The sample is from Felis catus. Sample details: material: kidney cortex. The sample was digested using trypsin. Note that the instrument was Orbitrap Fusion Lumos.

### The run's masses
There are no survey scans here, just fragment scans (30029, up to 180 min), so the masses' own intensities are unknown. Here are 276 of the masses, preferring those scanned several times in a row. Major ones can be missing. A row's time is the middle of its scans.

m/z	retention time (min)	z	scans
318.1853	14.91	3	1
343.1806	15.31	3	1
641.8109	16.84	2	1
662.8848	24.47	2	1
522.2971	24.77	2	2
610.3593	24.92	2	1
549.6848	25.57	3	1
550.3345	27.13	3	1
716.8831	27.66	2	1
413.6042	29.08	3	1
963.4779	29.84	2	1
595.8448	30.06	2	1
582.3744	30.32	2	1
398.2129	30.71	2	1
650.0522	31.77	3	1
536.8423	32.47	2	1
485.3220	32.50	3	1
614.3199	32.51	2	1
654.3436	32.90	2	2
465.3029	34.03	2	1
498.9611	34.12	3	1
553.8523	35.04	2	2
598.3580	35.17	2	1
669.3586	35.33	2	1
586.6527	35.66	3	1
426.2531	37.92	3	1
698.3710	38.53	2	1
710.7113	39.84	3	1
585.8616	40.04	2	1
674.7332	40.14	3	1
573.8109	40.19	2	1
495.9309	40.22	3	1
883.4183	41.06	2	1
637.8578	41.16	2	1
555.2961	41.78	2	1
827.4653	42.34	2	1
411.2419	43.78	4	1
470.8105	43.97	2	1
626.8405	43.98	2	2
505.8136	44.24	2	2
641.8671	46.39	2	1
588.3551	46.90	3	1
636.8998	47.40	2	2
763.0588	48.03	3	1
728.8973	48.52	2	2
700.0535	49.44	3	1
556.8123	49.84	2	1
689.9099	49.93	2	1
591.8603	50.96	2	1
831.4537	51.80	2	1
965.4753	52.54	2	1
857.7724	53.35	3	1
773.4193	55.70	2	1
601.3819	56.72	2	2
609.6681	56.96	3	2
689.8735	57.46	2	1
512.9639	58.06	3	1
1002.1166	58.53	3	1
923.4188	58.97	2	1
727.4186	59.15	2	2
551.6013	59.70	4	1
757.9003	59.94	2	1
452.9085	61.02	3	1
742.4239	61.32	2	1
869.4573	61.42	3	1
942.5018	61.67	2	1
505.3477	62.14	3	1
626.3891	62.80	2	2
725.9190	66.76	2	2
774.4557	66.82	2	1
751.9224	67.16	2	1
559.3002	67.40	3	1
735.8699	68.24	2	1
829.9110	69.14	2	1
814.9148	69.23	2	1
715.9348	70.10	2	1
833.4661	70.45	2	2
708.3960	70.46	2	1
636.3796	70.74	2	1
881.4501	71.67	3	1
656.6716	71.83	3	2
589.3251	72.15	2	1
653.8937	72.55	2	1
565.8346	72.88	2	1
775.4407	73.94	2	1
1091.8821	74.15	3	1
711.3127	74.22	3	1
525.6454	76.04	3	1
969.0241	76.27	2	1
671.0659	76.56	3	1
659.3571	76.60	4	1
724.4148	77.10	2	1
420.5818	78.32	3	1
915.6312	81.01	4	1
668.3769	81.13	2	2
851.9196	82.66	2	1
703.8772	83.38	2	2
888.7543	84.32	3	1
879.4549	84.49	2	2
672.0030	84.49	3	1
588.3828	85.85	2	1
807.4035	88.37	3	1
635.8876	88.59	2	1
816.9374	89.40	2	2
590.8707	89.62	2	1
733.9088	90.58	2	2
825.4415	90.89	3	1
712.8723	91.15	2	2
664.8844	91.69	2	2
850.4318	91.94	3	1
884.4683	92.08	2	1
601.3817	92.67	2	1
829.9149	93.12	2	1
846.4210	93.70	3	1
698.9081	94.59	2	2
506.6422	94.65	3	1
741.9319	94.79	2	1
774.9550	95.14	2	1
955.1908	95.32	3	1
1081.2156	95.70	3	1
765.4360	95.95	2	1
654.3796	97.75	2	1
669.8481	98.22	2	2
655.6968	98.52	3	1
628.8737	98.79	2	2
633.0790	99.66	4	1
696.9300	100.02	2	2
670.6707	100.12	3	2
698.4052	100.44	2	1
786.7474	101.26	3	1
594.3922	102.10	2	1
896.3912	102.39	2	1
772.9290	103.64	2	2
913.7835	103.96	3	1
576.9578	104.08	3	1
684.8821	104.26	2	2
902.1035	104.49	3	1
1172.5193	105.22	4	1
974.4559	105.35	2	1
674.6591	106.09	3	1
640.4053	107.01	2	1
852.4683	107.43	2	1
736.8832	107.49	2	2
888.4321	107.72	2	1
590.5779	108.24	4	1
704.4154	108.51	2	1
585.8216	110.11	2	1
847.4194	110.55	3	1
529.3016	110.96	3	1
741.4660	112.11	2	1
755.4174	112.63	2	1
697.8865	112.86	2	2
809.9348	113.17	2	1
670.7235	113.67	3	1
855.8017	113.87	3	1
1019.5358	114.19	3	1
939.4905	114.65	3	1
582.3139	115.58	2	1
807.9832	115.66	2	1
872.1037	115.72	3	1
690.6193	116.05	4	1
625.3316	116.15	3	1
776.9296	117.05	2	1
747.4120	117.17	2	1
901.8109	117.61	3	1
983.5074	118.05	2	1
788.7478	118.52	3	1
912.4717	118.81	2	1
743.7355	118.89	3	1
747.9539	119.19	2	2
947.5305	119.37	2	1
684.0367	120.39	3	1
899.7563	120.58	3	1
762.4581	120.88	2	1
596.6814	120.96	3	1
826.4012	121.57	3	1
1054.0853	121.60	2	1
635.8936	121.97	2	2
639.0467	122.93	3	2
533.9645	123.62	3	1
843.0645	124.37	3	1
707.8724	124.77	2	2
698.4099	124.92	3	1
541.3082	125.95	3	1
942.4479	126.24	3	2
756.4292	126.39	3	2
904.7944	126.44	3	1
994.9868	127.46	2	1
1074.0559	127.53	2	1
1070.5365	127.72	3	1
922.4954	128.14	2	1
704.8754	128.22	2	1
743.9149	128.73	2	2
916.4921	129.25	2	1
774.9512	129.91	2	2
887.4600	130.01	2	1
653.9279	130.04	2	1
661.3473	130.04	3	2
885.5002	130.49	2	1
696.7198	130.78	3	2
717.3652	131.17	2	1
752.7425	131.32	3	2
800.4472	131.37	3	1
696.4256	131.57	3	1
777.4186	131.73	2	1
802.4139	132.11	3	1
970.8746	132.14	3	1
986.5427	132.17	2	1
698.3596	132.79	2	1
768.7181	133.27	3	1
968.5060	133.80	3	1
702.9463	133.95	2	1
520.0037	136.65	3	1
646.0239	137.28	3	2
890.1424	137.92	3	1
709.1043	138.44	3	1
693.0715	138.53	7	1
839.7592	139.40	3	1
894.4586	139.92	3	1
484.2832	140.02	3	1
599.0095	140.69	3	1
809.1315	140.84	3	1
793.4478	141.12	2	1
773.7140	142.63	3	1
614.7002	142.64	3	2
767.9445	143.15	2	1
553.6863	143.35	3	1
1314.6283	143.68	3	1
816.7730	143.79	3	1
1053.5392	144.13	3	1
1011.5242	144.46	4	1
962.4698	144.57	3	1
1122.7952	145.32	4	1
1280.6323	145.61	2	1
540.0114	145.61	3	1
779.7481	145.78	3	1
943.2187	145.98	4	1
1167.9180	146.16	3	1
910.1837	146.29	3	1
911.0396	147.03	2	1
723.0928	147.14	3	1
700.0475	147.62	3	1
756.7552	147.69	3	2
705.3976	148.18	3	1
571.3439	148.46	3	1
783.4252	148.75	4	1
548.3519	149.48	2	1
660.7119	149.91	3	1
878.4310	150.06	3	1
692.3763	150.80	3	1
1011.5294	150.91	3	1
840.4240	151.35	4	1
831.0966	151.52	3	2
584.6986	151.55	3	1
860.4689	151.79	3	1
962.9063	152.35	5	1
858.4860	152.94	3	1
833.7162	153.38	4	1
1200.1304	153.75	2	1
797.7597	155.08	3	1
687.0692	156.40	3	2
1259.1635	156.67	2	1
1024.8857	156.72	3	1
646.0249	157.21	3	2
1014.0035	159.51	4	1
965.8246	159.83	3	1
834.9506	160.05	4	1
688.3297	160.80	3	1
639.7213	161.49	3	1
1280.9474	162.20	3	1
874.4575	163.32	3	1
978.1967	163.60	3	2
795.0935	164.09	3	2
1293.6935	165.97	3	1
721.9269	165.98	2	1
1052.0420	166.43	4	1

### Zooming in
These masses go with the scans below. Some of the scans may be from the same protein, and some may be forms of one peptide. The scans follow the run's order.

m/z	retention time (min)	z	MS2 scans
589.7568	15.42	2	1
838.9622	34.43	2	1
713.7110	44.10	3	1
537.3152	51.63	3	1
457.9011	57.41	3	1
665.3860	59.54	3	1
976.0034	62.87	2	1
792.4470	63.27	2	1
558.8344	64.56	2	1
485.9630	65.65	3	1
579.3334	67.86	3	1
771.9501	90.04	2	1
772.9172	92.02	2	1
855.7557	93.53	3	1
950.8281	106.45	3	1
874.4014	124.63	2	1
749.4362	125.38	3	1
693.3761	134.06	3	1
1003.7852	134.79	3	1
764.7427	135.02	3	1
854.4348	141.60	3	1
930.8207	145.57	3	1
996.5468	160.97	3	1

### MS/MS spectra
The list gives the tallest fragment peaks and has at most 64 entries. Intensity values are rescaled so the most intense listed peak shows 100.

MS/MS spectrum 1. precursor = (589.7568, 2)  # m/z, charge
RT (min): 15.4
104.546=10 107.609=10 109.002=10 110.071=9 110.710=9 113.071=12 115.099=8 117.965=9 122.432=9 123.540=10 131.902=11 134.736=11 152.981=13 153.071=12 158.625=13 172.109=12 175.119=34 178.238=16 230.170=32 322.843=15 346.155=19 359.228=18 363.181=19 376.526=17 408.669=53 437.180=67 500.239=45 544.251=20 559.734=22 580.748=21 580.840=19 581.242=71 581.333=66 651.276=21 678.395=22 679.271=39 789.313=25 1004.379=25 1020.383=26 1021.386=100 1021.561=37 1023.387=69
Labelled peaks: 110.071 immonium H, 175.119 y1+, 230.170 whole tag, 346.155 y3-NH3+, 363.181 y3+, 408.669 b4++, 437.180 b5++, 500.239 y4+, 580.748 parent-H2O++, 581.242 parent-NH3++, 651.276 a3+, 679.271 b3+, 789.313 y6+
Best candidate: (+229.16)-C(+57.02)C(+57.02)EHGMR, 90%

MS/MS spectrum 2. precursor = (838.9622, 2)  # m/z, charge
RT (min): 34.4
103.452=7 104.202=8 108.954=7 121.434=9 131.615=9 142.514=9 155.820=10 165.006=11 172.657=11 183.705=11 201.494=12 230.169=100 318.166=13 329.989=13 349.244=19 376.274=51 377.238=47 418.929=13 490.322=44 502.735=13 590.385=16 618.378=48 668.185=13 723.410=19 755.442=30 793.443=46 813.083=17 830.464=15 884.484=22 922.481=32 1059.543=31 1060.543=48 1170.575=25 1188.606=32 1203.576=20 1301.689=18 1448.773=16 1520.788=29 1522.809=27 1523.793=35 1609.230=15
Labelled peaks: 230.169 whole tag, 349.244 a1+, 376.274 y1+, 377.238 b1+, 490.322 b2+, 590.385 a3+, 618.378 b3+, 755.442 b4+, 793.443 y5+, 884.484 b5+, 922.481 y6+, 1059.543 y7+, 1170.575 y8-NH3+
Best candidate: (+229.16)-FIQHEASC(+57.02)VK(+229.16), 99%

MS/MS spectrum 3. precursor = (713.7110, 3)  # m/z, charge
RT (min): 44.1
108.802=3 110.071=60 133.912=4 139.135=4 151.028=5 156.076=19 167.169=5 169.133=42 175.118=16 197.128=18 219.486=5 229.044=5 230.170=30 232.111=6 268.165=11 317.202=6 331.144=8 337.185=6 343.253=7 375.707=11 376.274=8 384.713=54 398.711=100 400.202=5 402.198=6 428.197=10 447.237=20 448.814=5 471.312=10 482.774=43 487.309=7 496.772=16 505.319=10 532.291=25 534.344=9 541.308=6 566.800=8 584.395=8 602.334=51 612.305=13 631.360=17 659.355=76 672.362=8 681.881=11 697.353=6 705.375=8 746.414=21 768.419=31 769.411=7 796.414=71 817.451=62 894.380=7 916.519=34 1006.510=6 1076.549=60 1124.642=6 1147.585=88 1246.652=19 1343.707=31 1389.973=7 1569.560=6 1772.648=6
Labelled peaks: 110.071 immonium H, 169.133 internal PV-CO, 175.118 y1+, 197.128 internal PV, 230.170 whole tag, 268.165 internal PVA, 317.202 b1+, 331.144 internal VAC(+57.02), 398.711 b6++, 402.198 internal ATTQ, 428.197 internal PVAC(+57.02), 447.237 b7++, 487.309 b3+, 496.772 b8++, 532.291 b9++, 602.334 b4+, 612.305 b10++, 631.360 a5+, 659.355 b5+, 672.362 y13++, 697.353 b12++, 746.414 y7+, 768.419 a6+, 796.414 b6+, 817.451 y8+, 916.519 y9+, 1076.549 y10+, 1147.585 y11+, 1246.652 y12+, 1343.707 y13+
Best candidate: (+229.16)-SIGN(+0.98)GHPVAC(+57.02)VATTQAVAR, 99%

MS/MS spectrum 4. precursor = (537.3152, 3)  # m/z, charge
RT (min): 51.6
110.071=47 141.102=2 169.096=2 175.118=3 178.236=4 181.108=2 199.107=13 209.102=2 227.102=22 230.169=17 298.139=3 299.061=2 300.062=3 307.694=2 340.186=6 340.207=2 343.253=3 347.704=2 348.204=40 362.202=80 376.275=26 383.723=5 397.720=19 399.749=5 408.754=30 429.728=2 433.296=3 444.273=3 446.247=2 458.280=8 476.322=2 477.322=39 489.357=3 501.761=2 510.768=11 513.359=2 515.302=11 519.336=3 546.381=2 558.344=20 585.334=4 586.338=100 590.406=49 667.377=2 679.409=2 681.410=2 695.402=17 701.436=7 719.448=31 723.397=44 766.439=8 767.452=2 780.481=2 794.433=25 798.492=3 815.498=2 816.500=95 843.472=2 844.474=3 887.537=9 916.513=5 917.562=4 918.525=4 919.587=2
Labelled peaks: 110.071 immonium H, 141.102 internal AP-CO, 169.096 internal AP, 181.108 internal AH-CO, 199.107 internal PE-CO, 209.102 internal AH, 227.102 internal PE, 230.169 whole tag, 298.139 internal APE, 340.186 internal PEL, 343.253 b1+, 362.202 b5++, 376.275 y1+, 397.720 b6++, 399.749 y5-H2O++, 408.754 y5++, 444.273 y6++, 446.247 b7++, 458.280 b2+, 477.322 y2+, 501.761 b8-H2O++, 510.768 b8++, 515.302 b3+, 558.344 a4+, 586.338 b4+, 590.406 y3+, 695.402 a5+, 701.436 y4-H2O+, 719.448 y4+, 723.397 b5+, 766.439 a6+, 794.433 b6+, 798.492 y5-H2O+, 816.500 y5+, 887.537 y6+
Best candidate: (+229.16)-LDGAHAPELTK(+229.16), 99%

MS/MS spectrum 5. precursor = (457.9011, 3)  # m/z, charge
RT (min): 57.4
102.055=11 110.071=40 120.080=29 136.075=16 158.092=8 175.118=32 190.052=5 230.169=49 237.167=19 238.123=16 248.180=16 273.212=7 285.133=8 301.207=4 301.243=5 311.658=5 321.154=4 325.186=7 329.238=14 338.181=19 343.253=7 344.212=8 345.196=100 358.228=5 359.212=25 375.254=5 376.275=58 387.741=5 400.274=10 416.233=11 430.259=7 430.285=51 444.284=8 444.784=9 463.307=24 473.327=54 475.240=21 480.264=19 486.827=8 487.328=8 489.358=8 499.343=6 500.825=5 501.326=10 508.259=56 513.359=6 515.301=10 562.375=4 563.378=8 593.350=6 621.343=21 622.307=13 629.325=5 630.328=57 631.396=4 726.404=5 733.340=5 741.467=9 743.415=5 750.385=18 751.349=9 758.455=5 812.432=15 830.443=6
Labelled peaks: 102.055 immonium E, 110.071 immonium H, 120.080 immonium F, 136.075 immonium Y, 158.092 y1-NH3+, 175.118 y1+, 230.169 whole tag, 238.123 y3++, 285.133 internal FH, 311.658 y4++, 321.154 y2-NH3+, 338.181 y2+, 345.196 b1+, 475.240 y3+, 480.264 a2+, 508.259 b2+, 593.350 a3+, 621.343 b3+, 622.307 y4+, 733.340 y5-H2O+, 750.385 b4+, 751.349 y5+
Best candidate: (+229.16)-DYIEFHYR, 99%

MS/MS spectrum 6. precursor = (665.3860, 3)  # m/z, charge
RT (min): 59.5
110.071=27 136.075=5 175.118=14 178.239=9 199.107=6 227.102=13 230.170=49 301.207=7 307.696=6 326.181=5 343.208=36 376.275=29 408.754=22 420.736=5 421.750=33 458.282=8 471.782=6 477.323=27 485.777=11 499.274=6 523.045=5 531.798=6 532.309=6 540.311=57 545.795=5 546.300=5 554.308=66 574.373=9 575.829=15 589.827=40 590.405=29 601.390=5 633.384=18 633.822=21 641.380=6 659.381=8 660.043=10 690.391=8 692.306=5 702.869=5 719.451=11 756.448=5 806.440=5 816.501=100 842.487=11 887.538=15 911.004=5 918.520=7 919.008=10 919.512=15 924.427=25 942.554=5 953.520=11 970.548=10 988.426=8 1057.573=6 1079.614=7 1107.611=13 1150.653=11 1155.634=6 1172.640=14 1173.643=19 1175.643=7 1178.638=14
Relative to scan 4, the neutral mass is about 384.21 Da heavier. Recurring here: scan 4's b2+, y1+, y2+, y3+, y4+, y5+, y5++ and y6+. Shifted by that mass, divided by the ion's charge: scan 4's b4+ to 970.548 (b7+ here), b5+ to 1107.611 (b8+ here), b5++ to 554.308 (b8++ here), b6+ to 1178.638 (b9+ here), b6++ to 589.827 (b9++ here).
Labelled peaks: 110.071 immonium H, 199.107 internal PE-CO, 227.102 internal PE, 230.170 whole tag, 307.696 b3++, 376.275 y1+, 408.754 y5++, 421.750 b5++, 458.282 b2+, 477.323 y2+, 485.777 b7++, 545.795 b8-NH3++, 546.300 b8-NH3++ isotope, 554.308 b8++, 589.827 b9++, 590.405 y3+, 659.381 parent-H2O+++, 702.869 b11++, 719.451 y4+, 816.501 y5+, 842.487 b5+, 887.538 y6+, 942.554 a7+, 953.520 b7-NH3+, 970.548 b7+, 1079.614 a8+, 1107.611 b8+, 1150.653 a9+, 1178.638 b9+
Best candidate: (+229.16)-IDRLDGAHAPELTK(+229.16), 99%

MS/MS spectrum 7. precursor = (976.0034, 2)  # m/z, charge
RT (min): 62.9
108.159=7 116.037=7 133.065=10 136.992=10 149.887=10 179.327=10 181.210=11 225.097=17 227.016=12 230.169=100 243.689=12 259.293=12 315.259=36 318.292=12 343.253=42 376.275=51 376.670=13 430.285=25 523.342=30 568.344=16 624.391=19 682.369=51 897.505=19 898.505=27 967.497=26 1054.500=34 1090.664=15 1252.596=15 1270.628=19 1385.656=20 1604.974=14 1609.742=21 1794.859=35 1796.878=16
Labelled peaks: 225.097 internal SH, 230.169 whole tag, 315.259 a1+, 343.253 b1+, 376.275 y1+, 430.285 b2+, 523.342 y2+, 624.391 y3+, 682.369 b4+, 897.505 y5+, 967.497 parent-NH3++, 1054.500 b7+, 1252.596 y8-NH3+
Best candidate: (+229.16)-ISHDQEDC(+57.02)LTFK(+229.16), 99%

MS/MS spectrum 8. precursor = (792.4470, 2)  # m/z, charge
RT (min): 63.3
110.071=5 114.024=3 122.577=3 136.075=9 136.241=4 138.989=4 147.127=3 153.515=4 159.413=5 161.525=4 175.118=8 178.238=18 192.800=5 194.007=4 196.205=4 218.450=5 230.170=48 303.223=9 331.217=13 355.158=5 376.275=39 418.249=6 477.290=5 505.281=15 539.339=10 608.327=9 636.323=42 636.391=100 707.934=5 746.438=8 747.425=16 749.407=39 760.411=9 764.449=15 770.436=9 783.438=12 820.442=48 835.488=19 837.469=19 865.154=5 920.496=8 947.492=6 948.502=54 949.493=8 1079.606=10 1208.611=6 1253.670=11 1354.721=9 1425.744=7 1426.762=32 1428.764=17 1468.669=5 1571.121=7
Labelled peaks: 136.075 immonium Y, 230.170 whole tag, 303.223 a1+, 331.217 b1+, 376.275 y1+, 418.249 b2+, 477.290 a3+, 505.281 b3+, 539.339 y2+, 608.327 a4+, 636.323 b4+, 636.391 y3+, 746.438 y4-H2O+, 747.425 y4-NH3+, 749.407 b5+, 764.449 y4+, 783.438 parent-H2O++, 820.442 b6+, 835.488 y5+, 948.502 b7+, 1079.606 y7+, 1208.611 b9+, 1253.670 y9+
Best candidate: (+229.16)-TSSMLAQPYK(+229.16), 99%

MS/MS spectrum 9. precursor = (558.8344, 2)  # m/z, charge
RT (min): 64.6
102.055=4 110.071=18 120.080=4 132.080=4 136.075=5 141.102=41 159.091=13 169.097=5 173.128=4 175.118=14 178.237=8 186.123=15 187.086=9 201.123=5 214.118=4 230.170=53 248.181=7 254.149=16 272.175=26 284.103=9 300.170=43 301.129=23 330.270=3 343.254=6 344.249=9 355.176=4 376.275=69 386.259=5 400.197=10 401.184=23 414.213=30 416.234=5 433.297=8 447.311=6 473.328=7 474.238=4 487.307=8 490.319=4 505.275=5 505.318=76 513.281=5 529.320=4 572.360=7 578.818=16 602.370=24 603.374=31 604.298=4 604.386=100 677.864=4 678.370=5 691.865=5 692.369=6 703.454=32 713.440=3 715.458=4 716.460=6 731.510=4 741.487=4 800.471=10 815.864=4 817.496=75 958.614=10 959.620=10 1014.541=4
Labelled peaks: 102.055 immonium E, 159.091 immonium W, 186.123 internal NV-CO, 214.118 internal NV, 230.170 whole tag, 272.175 a2+, 300.170 b2+, 301.129 internal WN, 376.275 y1+, 400.197 internal WNV, 414.213 b3+, 487.307 y2-H2O+, 505.318 y2+, 513.281 b4+, 604.386 y3+, 703.454 y4+, 800.471 y5-NH3+, 817.496 y5+
Best candidate: IWNVVEK(+229.16), 98%

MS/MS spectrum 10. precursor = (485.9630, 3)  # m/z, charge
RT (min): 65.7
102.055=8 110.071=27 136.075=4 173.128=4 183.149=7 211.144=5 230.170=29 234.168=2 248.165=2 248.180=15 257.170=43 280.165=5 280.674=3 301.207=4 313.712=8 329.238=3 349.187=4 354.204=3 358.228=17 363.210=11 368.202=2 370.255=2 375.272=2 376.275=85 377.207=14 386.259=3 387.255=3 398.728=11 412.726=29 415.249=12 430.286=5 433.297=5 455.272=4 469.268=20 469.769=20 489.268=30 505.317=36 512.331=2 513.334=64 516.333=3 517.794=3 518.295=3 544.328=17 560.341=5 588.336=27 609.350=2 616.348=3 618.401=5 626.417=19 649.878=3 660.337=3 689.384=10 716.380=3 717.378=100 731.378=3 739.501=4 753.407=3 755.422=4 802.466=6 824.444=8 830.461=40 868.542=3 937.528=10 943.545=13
Labelled peaks: 102.055 immonium E, 110.071 immonium H, 230.170 whole tag, 257.170 y2++, 313.712 y3++, 358.228 b1+, 370.255 y4++, 376.275 y1+, 489.268 b2+, 513.334 y2+, 560.341 a3+, 588.336 b3+, 626.417 y3+, 689.384 a4+, 717.378 b4+, 739.501 y4+, 802.466 a5+, 830.461 b5+, 868.542 y5+, 943.545 b6+
Best candidate: (+229.16)-QMVEILHK(+229.16), 99%
Looks chimeric with: (+229.16)-ESLGHALPLSSLEK(+229.16)/4 at m/z 485.54, with 505.317 y2+, 616.348 b4+, 618.401 y3+, 753.407 b5+, 824.444 b6+, 937.528 b7+

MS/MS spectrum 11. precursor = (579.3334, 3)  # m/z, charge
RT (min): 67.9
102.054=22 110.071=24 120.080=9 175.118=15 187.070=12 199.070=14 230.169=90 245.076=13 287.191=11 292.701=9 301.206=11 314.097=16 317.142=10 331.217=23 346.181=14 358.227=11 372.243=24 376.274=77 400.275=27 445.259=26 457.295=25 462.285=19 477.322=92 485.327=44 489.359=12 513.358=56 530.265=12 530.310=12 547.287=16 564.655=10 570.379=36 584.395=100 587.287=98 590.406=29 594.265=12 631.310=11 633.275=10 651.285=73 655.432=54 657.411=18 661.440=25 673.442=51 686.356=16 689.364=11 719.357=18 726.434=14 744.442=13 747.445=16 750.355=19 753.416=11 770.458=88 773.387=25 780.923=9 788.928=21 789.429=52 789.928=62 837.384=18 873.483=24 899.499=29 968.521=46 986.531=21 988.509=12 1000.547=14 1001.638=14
Labelled peaks: 102.054 immonium E, 230.169 whole tag, 287.191 y3-NH3++, 358.227 b1+, 376.274 y1+, 457.295 b2+, 477.322 y2+, 570.379 b3+, 590.406 y3+, 657.411 b4+, 661.440 y4+, 726.434 b5-H2O+, 744.442 b5+, 873.483 b6+, 988.509 b7+
Best candidate: (+229.16)-QVLSSEN(+0.98)SALTK(+229.16), 98%

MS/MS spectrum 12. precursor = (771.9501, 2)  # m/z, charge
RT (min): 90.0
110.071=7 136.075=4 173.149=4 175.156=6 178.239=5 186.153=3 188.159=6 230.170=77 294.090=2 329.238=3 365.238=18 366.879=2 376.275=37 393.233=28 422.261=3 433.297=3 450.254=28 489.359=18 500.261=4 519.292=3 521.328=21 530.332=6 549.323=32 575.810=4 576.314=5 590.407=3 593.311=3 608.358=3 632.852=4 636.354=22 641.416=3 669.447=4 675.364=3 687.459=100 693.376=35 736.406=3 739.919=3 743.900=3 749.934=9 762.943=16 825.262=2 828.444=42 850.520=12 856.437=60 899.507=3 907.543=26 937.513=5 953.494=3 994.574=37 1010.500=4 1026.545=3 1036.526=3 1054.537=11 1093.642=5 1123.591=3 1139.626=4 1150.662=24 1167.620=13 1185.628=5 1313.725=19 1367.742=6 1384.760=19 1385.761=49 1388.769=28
Labelled peaks: 136.075 immonium Y, 230.170 whole tag, 365.238 a1+, 376.275 y1+, 393.233 b1+, 422.261 a2+, 450.254 b2+, 489.359 y2+, 521.328 a3+, 549.323 b3+, 590.407 y3+, 608.358 a4+, 636.354 b4+, 669.447 y4-H2O+, 675.364 b5-H2O+, 687.459 y4+, 693.376 b5+, 762.943 parent-H2O++, 828.444 a6+, 850.520 y5+, 856.437 b6+, 907.543 y6+, 953.494 b7+, 994.574 y7+, 1026.545 a8+, 1036.526 b8-H2O+, 1054.537 b8+, 1093.642 y8+, 1139.626 a9+, 1150.662 y9+, 1167.620 b9+
Best candidate: (+229.16)-YGVSGYPTLK(+229.16), 99%

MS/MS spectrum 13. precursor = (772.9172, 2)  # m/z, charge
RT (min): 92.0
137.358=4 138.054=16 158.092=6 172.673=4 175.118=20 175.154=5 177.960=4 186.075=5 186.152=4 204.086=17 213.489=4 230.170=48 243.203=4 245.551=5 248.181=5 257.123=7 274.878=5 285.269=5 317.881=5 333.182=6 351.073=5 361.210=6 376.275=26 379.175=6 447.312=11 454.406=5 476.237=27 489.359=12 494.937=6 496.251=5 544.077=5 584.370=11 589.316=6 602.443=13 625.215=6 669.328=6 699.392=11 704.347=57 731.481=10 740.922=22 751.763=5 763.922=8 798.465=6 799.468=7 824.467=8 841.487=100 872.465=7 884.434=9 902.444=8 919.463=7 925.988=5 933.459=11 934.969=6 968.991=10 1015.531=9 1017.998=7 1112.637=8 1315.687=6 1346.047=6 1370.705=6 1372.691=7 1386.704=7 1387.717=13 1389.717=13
Labelled peaks: 158.092 y1-NH3+, 175.118 y1+, 230.170 whole tag, 361.210 b1+, 476.237 b2+, 589.316 b3+, 704.347 b4+, 824.467 y7-NH3+, 841.487 y7+, 884.434 b6-H2O+, 902.444 b6+, 1015.531 b7+, 1370.705 b10+
Best candidate: (+229.16)-MDIDPTIQQVR, 99%

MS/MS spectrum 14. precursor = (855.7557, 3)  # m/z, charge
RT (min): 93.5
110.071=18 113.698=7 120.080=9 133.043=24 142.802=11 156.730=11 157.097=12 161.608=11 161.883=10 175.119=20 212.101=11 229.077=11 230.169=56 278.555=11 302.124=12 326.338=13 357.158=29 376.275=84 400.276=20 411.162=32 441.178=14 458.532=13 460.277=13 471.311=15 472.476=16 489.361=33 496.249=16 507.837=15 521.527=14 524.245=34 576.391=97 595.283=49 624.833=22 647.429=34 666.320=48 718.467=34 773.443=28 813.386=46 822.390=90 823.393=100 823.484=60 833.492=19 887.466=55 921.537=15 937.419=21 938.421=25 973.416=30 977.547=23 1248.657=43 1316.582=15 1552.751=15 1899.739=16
Labelled peaks: no assignments
Best candidate: not identified

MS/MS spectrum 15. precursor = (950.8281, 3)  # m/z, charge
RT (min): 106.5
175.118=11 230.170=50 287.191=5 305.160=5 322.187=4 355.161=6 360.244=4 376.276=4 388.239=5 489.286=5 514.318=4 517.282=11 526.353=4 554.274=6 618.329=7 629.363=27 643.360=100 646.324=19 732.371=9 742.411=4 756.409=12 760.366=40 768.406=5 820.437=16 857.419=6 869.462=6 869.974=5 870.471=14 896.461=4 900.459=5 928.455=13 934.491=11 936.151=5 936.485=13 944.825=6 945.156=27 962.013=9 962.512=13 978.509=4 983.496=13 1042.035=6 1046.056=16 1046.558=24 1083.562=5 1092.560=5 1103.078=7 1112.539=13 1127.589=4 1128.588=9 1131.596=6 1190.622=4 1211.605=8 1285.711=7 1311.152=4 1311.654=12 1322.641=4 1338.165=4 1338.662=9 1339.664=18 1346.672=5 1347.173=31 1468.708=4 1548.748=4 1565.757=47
Labelled peaks: 175.118 y1+, 230.170 whole tag, 287.191 b1+, 305.160 y2-NH3+, 322.187 y2+, 355.161 internal PEQ, 360.244 a2+, 388.239 b2+, 489.286 a3+, 517.282 b3+, 526.353 internal PAK(+229.16), 554.274 y4+, 618.329 a4+, 643.360 b8++, 646.324 b4+, 732.371 a5+, 756.409 b10++, 760.366 b5+, 768.406 y6+, 820.437 b11++, 857.419 b6+, 869.974 b12++, 896.461 y7+, 900.459 a7+, 928.455 b7+, 934.491 b13++, 944.825 parent-H2O+++, 945.156 parent-NH3+++, 962.013 y14++, 962.512 y14++ isotope, 983.496 y8+, 1042.035 b15++, 1046.056 y16++, 1046.558 y16++ isotope, 1083.562 b16-H2O++, 1092.560 b16++, 1103.078 y17++, 1112.539 y9+, 1190.622 b18-H2O++, 1211.605 y10+, 1285.711 b8+, 1322.641 y11-NH3+, 1339.664 y11+, 1468.708 y12+, 1565.757 y13+
Best candidate: (+229.16)-GTEENPAK(+229.16)PEQVESQTLTMFR, 99%

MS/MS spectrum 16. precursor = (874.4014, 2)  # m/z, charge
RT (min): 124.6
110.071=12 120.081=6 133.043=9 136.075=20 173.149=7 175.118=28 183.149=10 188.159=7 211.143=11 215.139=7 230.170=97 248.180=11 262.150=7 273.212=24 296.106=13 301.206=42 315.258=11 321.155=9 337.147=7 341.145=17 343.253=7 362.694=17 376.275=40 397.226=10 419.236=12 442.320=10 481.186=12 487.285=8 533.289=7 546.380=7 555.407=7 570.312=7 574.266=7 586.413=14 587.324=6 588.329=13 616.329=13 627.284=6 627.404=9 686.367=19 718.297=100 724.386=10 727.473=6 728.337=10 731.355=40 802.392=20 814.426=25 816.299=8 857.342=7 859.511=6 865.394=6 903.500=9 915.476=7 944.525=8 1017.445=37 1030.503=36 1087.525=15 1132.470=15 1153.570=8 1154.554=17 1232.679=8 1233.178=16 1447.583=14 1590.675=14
Labelled peaks: 133.043 immonium C(cam), 136.075 immonium Y, 175.118 y1+, 230.170 whole tag, 273.212 a1+, 301.206 b1+, 321.155 y2-NH3+, 481.186 y3-NH3+, 487.285 b2+, 588.329 a3+, 616.329 b3+, 718.297 y5+, 731.355 b4+, 802.392 b5+, 816.299 y6-NH3+, 865.394 parent-H2O++, 915.476 b6+, 1017.445 y8+, 1030.503 b7+, 1087.525 b8+, 1132.470 y9+, 1447.583 y11+
Best candidate: (+229.16)-AWEDALDGYC(+57.02)YR, 99%

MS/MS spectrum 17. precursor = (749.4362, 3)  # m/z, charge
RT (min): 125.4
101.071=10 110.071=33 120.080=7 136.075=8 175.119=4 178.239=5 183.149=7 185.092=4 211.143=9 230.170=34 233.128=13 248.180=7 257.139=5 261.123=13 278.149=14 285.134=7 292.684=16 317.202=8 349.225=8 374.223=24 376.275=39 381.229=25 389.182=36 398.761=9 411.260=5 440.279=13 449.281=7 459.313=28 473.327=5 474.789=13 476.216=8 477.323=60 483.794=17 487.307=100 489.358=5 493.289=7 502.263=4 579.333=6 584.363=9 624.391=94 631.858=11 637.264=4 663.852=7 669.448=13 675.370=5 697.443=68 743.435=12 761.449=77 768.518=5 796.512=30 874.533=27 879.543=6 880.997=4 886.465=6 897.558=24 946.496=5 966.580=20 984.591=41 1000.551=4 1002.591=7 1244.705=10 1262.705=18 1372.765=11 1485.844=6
Labelled peaks: 101.071 immonium Q, 110.071 immonium H, 120.080 immonium F, 136.075 immonium Y, 183.149 internal IP-CO, 185.092 internal SP, 211.143 internal IP, 230.170 whole tag, 233.128 internal PY-CO, 257.139 internal HF-CO, 261.123 internal PY, 285.134 internal HF, 317.202 b1+, 374.223 b2+, 376.275 y1+, 381.229 y4++, 389.182 internal PYQ, 411.260 internal PIVT, 459.313 a3+, 476.216 internal SPYQ, 477.323 y2+, 487.307 b3+, 493.289 y6-NH3++, 502.263 internal PYQI, 584.363 b4+, 624.391 y3+, 631.858 y8++, 669.448 a5+, 675.370 y9++, 697.443 b5+, 743.435 parent-H2O+++, 761.449 y4+, 768.518 a6+, 796.512 b6+, 874.533 y5+, 879.543 b7-H2O+, 897.558 b7+, 966.580 b8-H2O+, 984.591 b8+, 1002.591 y6+, 1244.705 b10+, 1262.705 y8+, 1372.765 b11+, 1485.844 b12+
Best candidate: (+229.16)-SGIPIVTSPYQIHFTK(+229.16), 99%

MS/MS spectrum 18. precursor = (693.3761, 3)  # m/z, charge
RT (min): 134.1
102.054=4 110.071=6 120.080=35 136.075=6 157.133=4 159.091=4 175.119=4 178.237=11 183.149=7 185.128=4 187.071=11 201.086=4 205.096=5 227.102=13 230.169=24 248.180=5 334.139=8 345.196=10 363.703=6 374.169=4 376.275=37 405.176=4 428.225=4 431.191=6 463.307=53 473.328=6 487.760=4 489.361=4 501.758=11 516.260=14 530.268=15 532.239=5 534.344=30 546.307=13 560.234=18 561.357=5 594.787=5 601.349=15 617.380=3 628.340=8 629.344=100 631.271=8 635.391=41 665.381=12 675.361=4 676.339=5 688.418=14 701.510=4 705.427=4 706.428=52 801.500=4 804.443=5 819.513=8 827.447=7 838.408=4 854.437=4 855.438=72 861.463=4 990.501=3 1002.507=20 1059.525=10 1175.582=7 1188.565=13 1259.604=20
Labelled peaks: no assignments
Best candidate: none found

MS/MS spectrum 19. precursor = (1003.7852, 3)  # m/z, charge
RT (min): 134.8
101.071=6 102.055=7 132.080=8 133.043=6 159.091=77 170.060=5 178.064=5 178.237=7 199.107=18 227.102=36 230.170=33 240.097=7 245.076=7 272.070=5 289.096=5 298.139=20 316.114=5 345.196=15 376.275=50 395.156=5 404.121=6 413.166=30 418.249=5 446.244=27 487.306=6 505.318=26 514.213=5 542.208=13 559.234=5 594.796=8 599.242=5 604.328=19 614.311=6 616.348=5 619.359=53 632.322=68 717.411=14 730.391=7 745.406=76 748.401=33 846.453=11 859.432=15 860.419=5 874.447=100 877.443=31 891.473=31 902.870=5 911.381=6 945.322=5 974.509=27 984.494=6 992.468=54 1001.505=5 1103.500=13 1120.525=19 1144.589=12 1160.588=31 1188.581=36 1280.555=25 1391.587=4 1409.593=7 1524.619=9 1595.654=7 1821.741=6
Labelled peaks: 101.071 immonium Q, 102.055 immonium E, 133.043 immonium C(cam), 159.091 immonium W, 199.107 internal PE-CO, 227.102 internal PE, 230.170 whole tag, 245.076 internal DE, 289.096 internal C(+57.02)Q, 298.139 internal PEA, 316.114 internal EAD, 345.196 b1+, 376.275 y1+, 404.121 internal C(+57.02)QD, 413.166 internal PEAD, 418.249 a2+, 446.244 b2+, 487.306 y2-H2O+, 505.318 y2+, 542.208 internal PEADE, 604.328 a3+, 614.311 b3-H2O+, 619.359 y3+, 632.322 b3+, 717.411 a4+, 730.391 y4-H2O+, 745.406 b4+, 748.401 y4+, 846.453 a5+, 859.432 y5-H2O+, 860.419 y5-NH3+, 874.447 b5+, 877.443 y5+, 902.870 y13-NH3++, 911.381 y13++, 984.494 b6-H2O+, 992.468 y6+, 1103.500 y7-NH3+, 1120.525 y7+, 1160.588 a7+, 1188.581 b7+, 1280.555 y8+, 1391.587 y9-H2O+, 1409.593 y9+, 1524.619 y10+, 1595.654 y11+, 1821.741 y13+
Best candidate: (+229.16)-DTWLEQWPEADEC(+57.02)QDEENEK(+229.16), 99%

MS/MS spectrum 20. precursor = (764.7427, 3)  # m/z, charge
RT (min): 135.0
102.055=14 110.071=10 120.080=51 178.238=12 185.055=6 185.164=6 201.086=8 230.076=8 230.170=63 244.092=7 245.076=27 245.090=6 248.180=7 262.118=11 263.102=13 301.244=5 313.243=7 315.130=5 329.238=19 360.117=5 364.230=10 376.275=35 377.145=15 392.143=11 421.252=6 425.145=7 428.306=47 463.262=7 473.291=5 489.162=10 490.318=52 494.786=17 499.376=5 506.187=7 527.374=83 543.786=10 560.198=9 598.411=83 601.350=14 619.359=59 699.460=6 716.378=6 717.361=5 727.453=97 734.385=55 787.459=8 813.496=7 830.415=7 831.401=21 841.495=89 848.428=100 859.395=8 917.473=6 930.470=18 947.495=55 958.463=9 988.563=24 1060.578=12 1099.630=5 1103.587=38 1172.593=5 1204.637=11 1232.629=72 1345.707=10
Labelled peaks: 102.055 immonium E, 120.080 immonium F, 201.086 internal AE, 230.076 internal ND, 230.170 whole tag, 244.092 internal EN, 245.076 internal DE, 262.118 internal NF, 263.102 internal FD, 301.244 a1+, 315.130 internal AEN, 329.238 b1+, 376.275 y1+, 377.145 internal NFD, 392.143 internal FDE, 428.306 b2+, 473.291 y2-NH3+, 490.318 y2+, 499.376 a3+, 506.187 internal ENFD, 527.374 b3+, 598.411 b4+, 601.350 y3-H2O+, 619.359 y3+, 699.460 a5+, 716.378 y4-H2O+, 717.361 y4-NH3+, 727.453 b5+, 734.385 y4+, 813.496 a6+, 830.415 y5-H2O+, 831.401 y5-NH3+, 841.495 b6+, 848.428 y5+, 930.470 y6-NH3+, 947.495 y6+, 988.563 b7+, 1060.578 y7+, 1103.587 b8+, 1172.593 y8-NH3+, 1204.637 a9+, 1232.629 b9+, 1345.707 b10+
Best candidate: (+229.16)-VVVAENFDEIVNDENK(+229.16), 99%

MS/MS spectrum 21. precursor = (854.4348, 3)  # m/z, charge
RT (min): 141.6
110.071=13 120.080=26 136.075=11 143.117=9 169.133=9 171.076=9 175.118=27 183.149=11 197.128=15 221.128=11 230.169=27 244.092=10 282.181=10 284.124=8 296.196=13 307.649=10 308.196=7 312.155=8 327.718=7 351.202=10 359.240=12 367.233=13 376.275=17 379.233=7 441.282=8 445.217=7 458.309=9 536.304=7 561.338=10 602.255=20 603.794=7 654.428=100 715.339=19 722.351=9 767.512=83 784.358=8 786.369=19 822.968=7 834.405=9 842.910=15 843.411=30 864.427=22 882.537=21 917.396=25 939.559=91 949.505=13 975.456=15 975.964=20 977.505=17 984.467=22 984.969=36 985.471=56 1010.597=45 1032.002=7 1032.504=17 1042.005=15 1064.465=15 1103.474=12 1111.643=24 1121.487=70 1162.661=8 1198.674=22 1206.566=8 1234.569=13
Labelled peaks: 110.071 immonium H, 120.080 immonium F, 169.133 internal PV-CO, 175.118 y1+, 197.128 internal PV, 221.128 a2+, 244.092 internal AGD, 296.196 internal PVV, 327.718 y6++, 359.240 y3+, 367.233 internal PVVA, 441.282 y4-NH3+, 458.309 y4+, 602.255 b5+, 654.428 y6+, 715.339 b6+, 767.512 y7+, 784.358 b7-H2O+, 882.537 y8+, 917.396 b8+, 939.559 y9+, 1010.597 y10+, 1064.465 b9+, 1103.474 b10-H2O+, 1111.643 y11+, 1121.487 b10+, 1198.674 y12+, 1234.569 b11+
Best candidate: TFSHELSDFGLESTAGDIPVVAIR, 99%

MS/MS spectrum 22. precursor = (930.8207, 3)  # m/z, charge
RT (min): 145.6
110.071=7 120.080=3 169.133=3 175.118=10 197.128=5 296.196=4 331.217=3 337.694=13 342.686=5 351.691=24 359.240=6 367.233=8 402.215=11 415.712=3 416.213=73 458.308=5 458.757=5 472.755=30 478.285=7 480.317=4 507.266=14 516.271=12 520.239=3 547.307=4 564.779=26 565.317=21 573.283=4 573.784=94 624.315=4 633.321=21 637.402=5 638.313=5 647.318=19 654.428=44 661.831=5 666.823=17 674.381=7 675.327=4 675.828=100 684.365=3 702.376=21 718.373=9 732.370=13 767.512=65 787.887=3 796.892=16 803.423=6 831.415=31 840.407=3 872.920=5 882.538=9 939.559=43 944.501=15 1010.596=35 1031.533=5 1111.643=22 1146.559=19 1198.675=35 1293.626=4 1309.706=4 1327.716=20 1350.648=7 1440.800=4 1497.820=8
Relative to scan 21, this peptide measures about 229.16 Da heavier. The peaks in common include that scan's y4+, y6+, y7+, y8+, y9+, y10+, y11+ and y12+. Shifted by that mass: that scan's b5+ to 831.415, b6+ to 944.501, b8+ to 1146.559, b9+ to 1293.626, b10+ to 1350.648.
Labelled peaks: 110.071 immonium H, 120.080 immonium F, 169.133 internal PV-CO, 175.118 y1+, 197.128 internal PV, 296.196 internal PVV, 331.217 b1+, 342.686 b4-H2O++, 351.691 b4++, 359.240 y3+, 367.233 internal PVVA, 416.213 b5++, 458.308 y4+, 472.755 b6++, 478.285 b2+, 480.317 internal PVVAI, 507.266 b7-H2O++, 516.271 b7++, 547.307 b3-H2O+, 564.779 b8-H2O++, 565.317 b3+, 573.784 b8++, 637.402 y6-NH3+, 638.313 b9-H2O++, 647.318 b9++, 654.428 y6+, 666.823 b10-H2O++, 674.381 a4+, 675.828 b10++, 684.365 b4-H2O+, 702.376 b4+, 732.370 b11++, 767.512 y7+, 787.887 b12-H2O++, 796.892 b12++, 803.423 a5+, 831.415 b5+, 840.407 b13++, 882.538 y8+, 939.559 y9+, 944.501 b6+, 1010.596 y10+, 1031.533 b7+, 1111.643 y11+, 1146.559 b8+, 1198.675 y12+, 1293.626 b9+, 1309.706 y13-H2O+, 1327.716 y13+, 1350.648 b10+, 1440.800 y14+, 1497.820 y15+
Best candidate: (+229.16)-TFSHELSDFGLESTAGDIPVVAIR, 99%

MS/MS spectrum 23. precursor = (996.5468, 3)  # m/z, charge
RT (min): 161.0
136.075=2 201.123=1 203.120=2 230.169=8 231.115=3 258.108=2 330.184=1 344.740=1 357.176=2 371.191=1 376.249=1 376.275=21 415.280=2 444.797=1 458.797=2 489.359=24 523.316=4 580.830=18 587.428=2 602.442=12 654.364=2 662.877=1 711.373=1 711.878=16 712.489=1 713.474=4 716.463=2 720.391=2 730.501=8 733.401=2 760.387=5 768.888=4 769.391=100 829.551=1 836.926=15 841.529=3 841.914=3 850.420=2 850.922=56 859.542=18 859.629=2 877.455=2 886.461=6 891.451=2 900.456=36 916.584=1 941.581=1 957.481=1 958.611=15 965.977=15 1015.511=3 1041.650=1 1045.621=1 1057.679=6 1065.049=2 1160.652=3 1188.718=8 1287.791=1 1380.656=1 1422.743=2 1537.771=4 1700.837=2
Labelled peaks: 136.075 immonium Y, 201.123 internal LS, 203.120 internal VM-CO, 230.169 whole tag, 231.115 internal VM, 258.108 internal EQ, 330.184 internal VMV, 357.176 internal VEQ, 371.191 internal EQI, 376.275 y1+, 415.280 b3++, 458.797 b4++, 489.359 y2+, 523.316 b5++, 580.830 b6++, 587.428 b1+, 602.442 y3+, 654.364 b7++, 711.878 b8++, 712.489 y4-H2O+, 713.474 y4-NH3+, 716.463 b2+, 730.501 y4+, 760.387 b9-H2O++, 769.391 b9++, 829.551 b3+, 841.529 y5-H2O+, 841.914 b10-H2O++, 850.922 b10++, 859.542 y5+, 891.451 b11-H2O++, 900.456 b11++, 916.584 b4+, 941.581 y6-NH3+, 958.611 y6+, 965.977 b12++, 1015.511 b13++, 1045.621 b5+, 1057.679 y7+, 1065.049 b14++, 1160.652 b6+, 1188.718 y8+, 1287.791 y9+, 1422.743 b8+, 1537.771 b9+, 1700.837 b10+
Best candidate: (+229.16)-K(+229.16)ELSEDFDDYVMVVEQIIK(+229.16), 99%

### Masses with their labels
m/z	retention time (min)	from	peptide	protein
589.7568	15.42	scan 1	(+229.16)-C(+57.02)C(+57.02)EHGMR	Complement C3 (A0ABI8ASK7)
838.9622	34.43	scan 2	(+229.16)-FIQHEASC(+57.02)VK(+229.16)	Complement C3 (A0ABI8ASK7)
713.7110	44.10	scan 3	(+229.16)-SIGN(+0.98)GHPVAC(+57.02)VATTQAVAR	PHYKPL
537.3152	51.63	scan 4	(+229.16)-LDGAHAPELTK(+229.16)	GLRX3
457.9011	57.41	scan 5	(+229.16)-DYIEFHYR	Complement C3 (A0ABI8ASK7)
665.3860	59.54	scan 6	(+229.16)-IDRLDGAHAPELTK(+229.16)	GLRX3
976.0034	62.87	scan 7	(+229.16)-ISHDQEDC(+57.02)LTFK(+229.16)	Complement C3 (A0ABI8ASK7)
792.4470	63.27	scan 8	(+229.16)-TSSMLAQPYK(+229.16)	Complement C3 (A0ABI8ASK7)
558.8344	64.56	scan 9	IWNVVEK(+229.16)	Complement C3 (A0ABI8ASK7)
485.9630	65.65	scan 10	(+229.16)-QMVEILHK(+229.16)	GLRX3
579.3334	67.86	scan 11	(+229.16)-QVLSSEN(+0.98)SALTK(+229.16)	Complement C3 (A0ABI8ASK7)
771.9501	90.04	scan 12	(+229.16)-YGVSGYPTLK(+229.16)	PDIA3
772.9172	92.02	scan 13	(+229.16)-MDIDPTIQQVR	KRT7 (or a close relative)
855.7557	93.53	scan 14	unknown	-
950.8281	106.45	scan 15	(+229.16)-GTEENPAK(+229.16)PEQVESQTLTMFR	PLIN3
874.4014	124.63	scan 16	(+229.16)-AWEDALDGYC(+57.02)YR	ECM1
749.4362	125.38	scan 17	(+229.16)-SGIPIVTSPYQIHFTK(+229.16)	Complement C3 (A0ABI8ASK7)
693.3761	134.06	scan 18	unknown	-
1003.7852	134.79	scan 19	(+229.16)-DTWLEQWPEADEC(+57.02)QDEENEK(+229.16)	Complement C3 (A0ABI8ASK7)
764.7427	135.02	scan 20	(+229.16)-VVVAENFDEIVNDENK(+229.16)	PDIA3
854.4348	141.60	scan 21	TFSHELSDFGLESTAGDIPVVAIR	PDIA3
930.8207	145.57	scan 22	(+229.16)-TFSHELSDFGLESTAGDIPVVAIR	PDIA3
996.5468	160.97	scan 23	(+229.16)-K(+229.16)ELSEDFDDYVMVVEQIIK(+229.16)	Complement C3 (A0ABI8ASK7)

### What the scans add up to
- Scans 1, 2, 5, 7, 8, 9, 11, 17, 19 and 23: 10 peptides of Complement C3 (C3, A0ABI8ASK7). These scans cover residues 68-79, 344-359, 437-446, 617-623, 694-700, 714-723, 1175-1182, 1529-1540, 1630-1648 and 1703-1722 of its 1741 residues.
- Scans 4, 6 and 10: 3 peptides of Thioredoxin domain-containing protein (GLRX3, A0ABI7X5S0). These scans cover residues 96-109 and 163-170 of its 403 residues.
- Scans 12, 20, 21 and 22: 3 peptides of Protein disulfide-isomerase (PDIA3, A0ABI8ACP4). These scans cover residues 95-104, 306-329 and 380-395 of its 505 residues.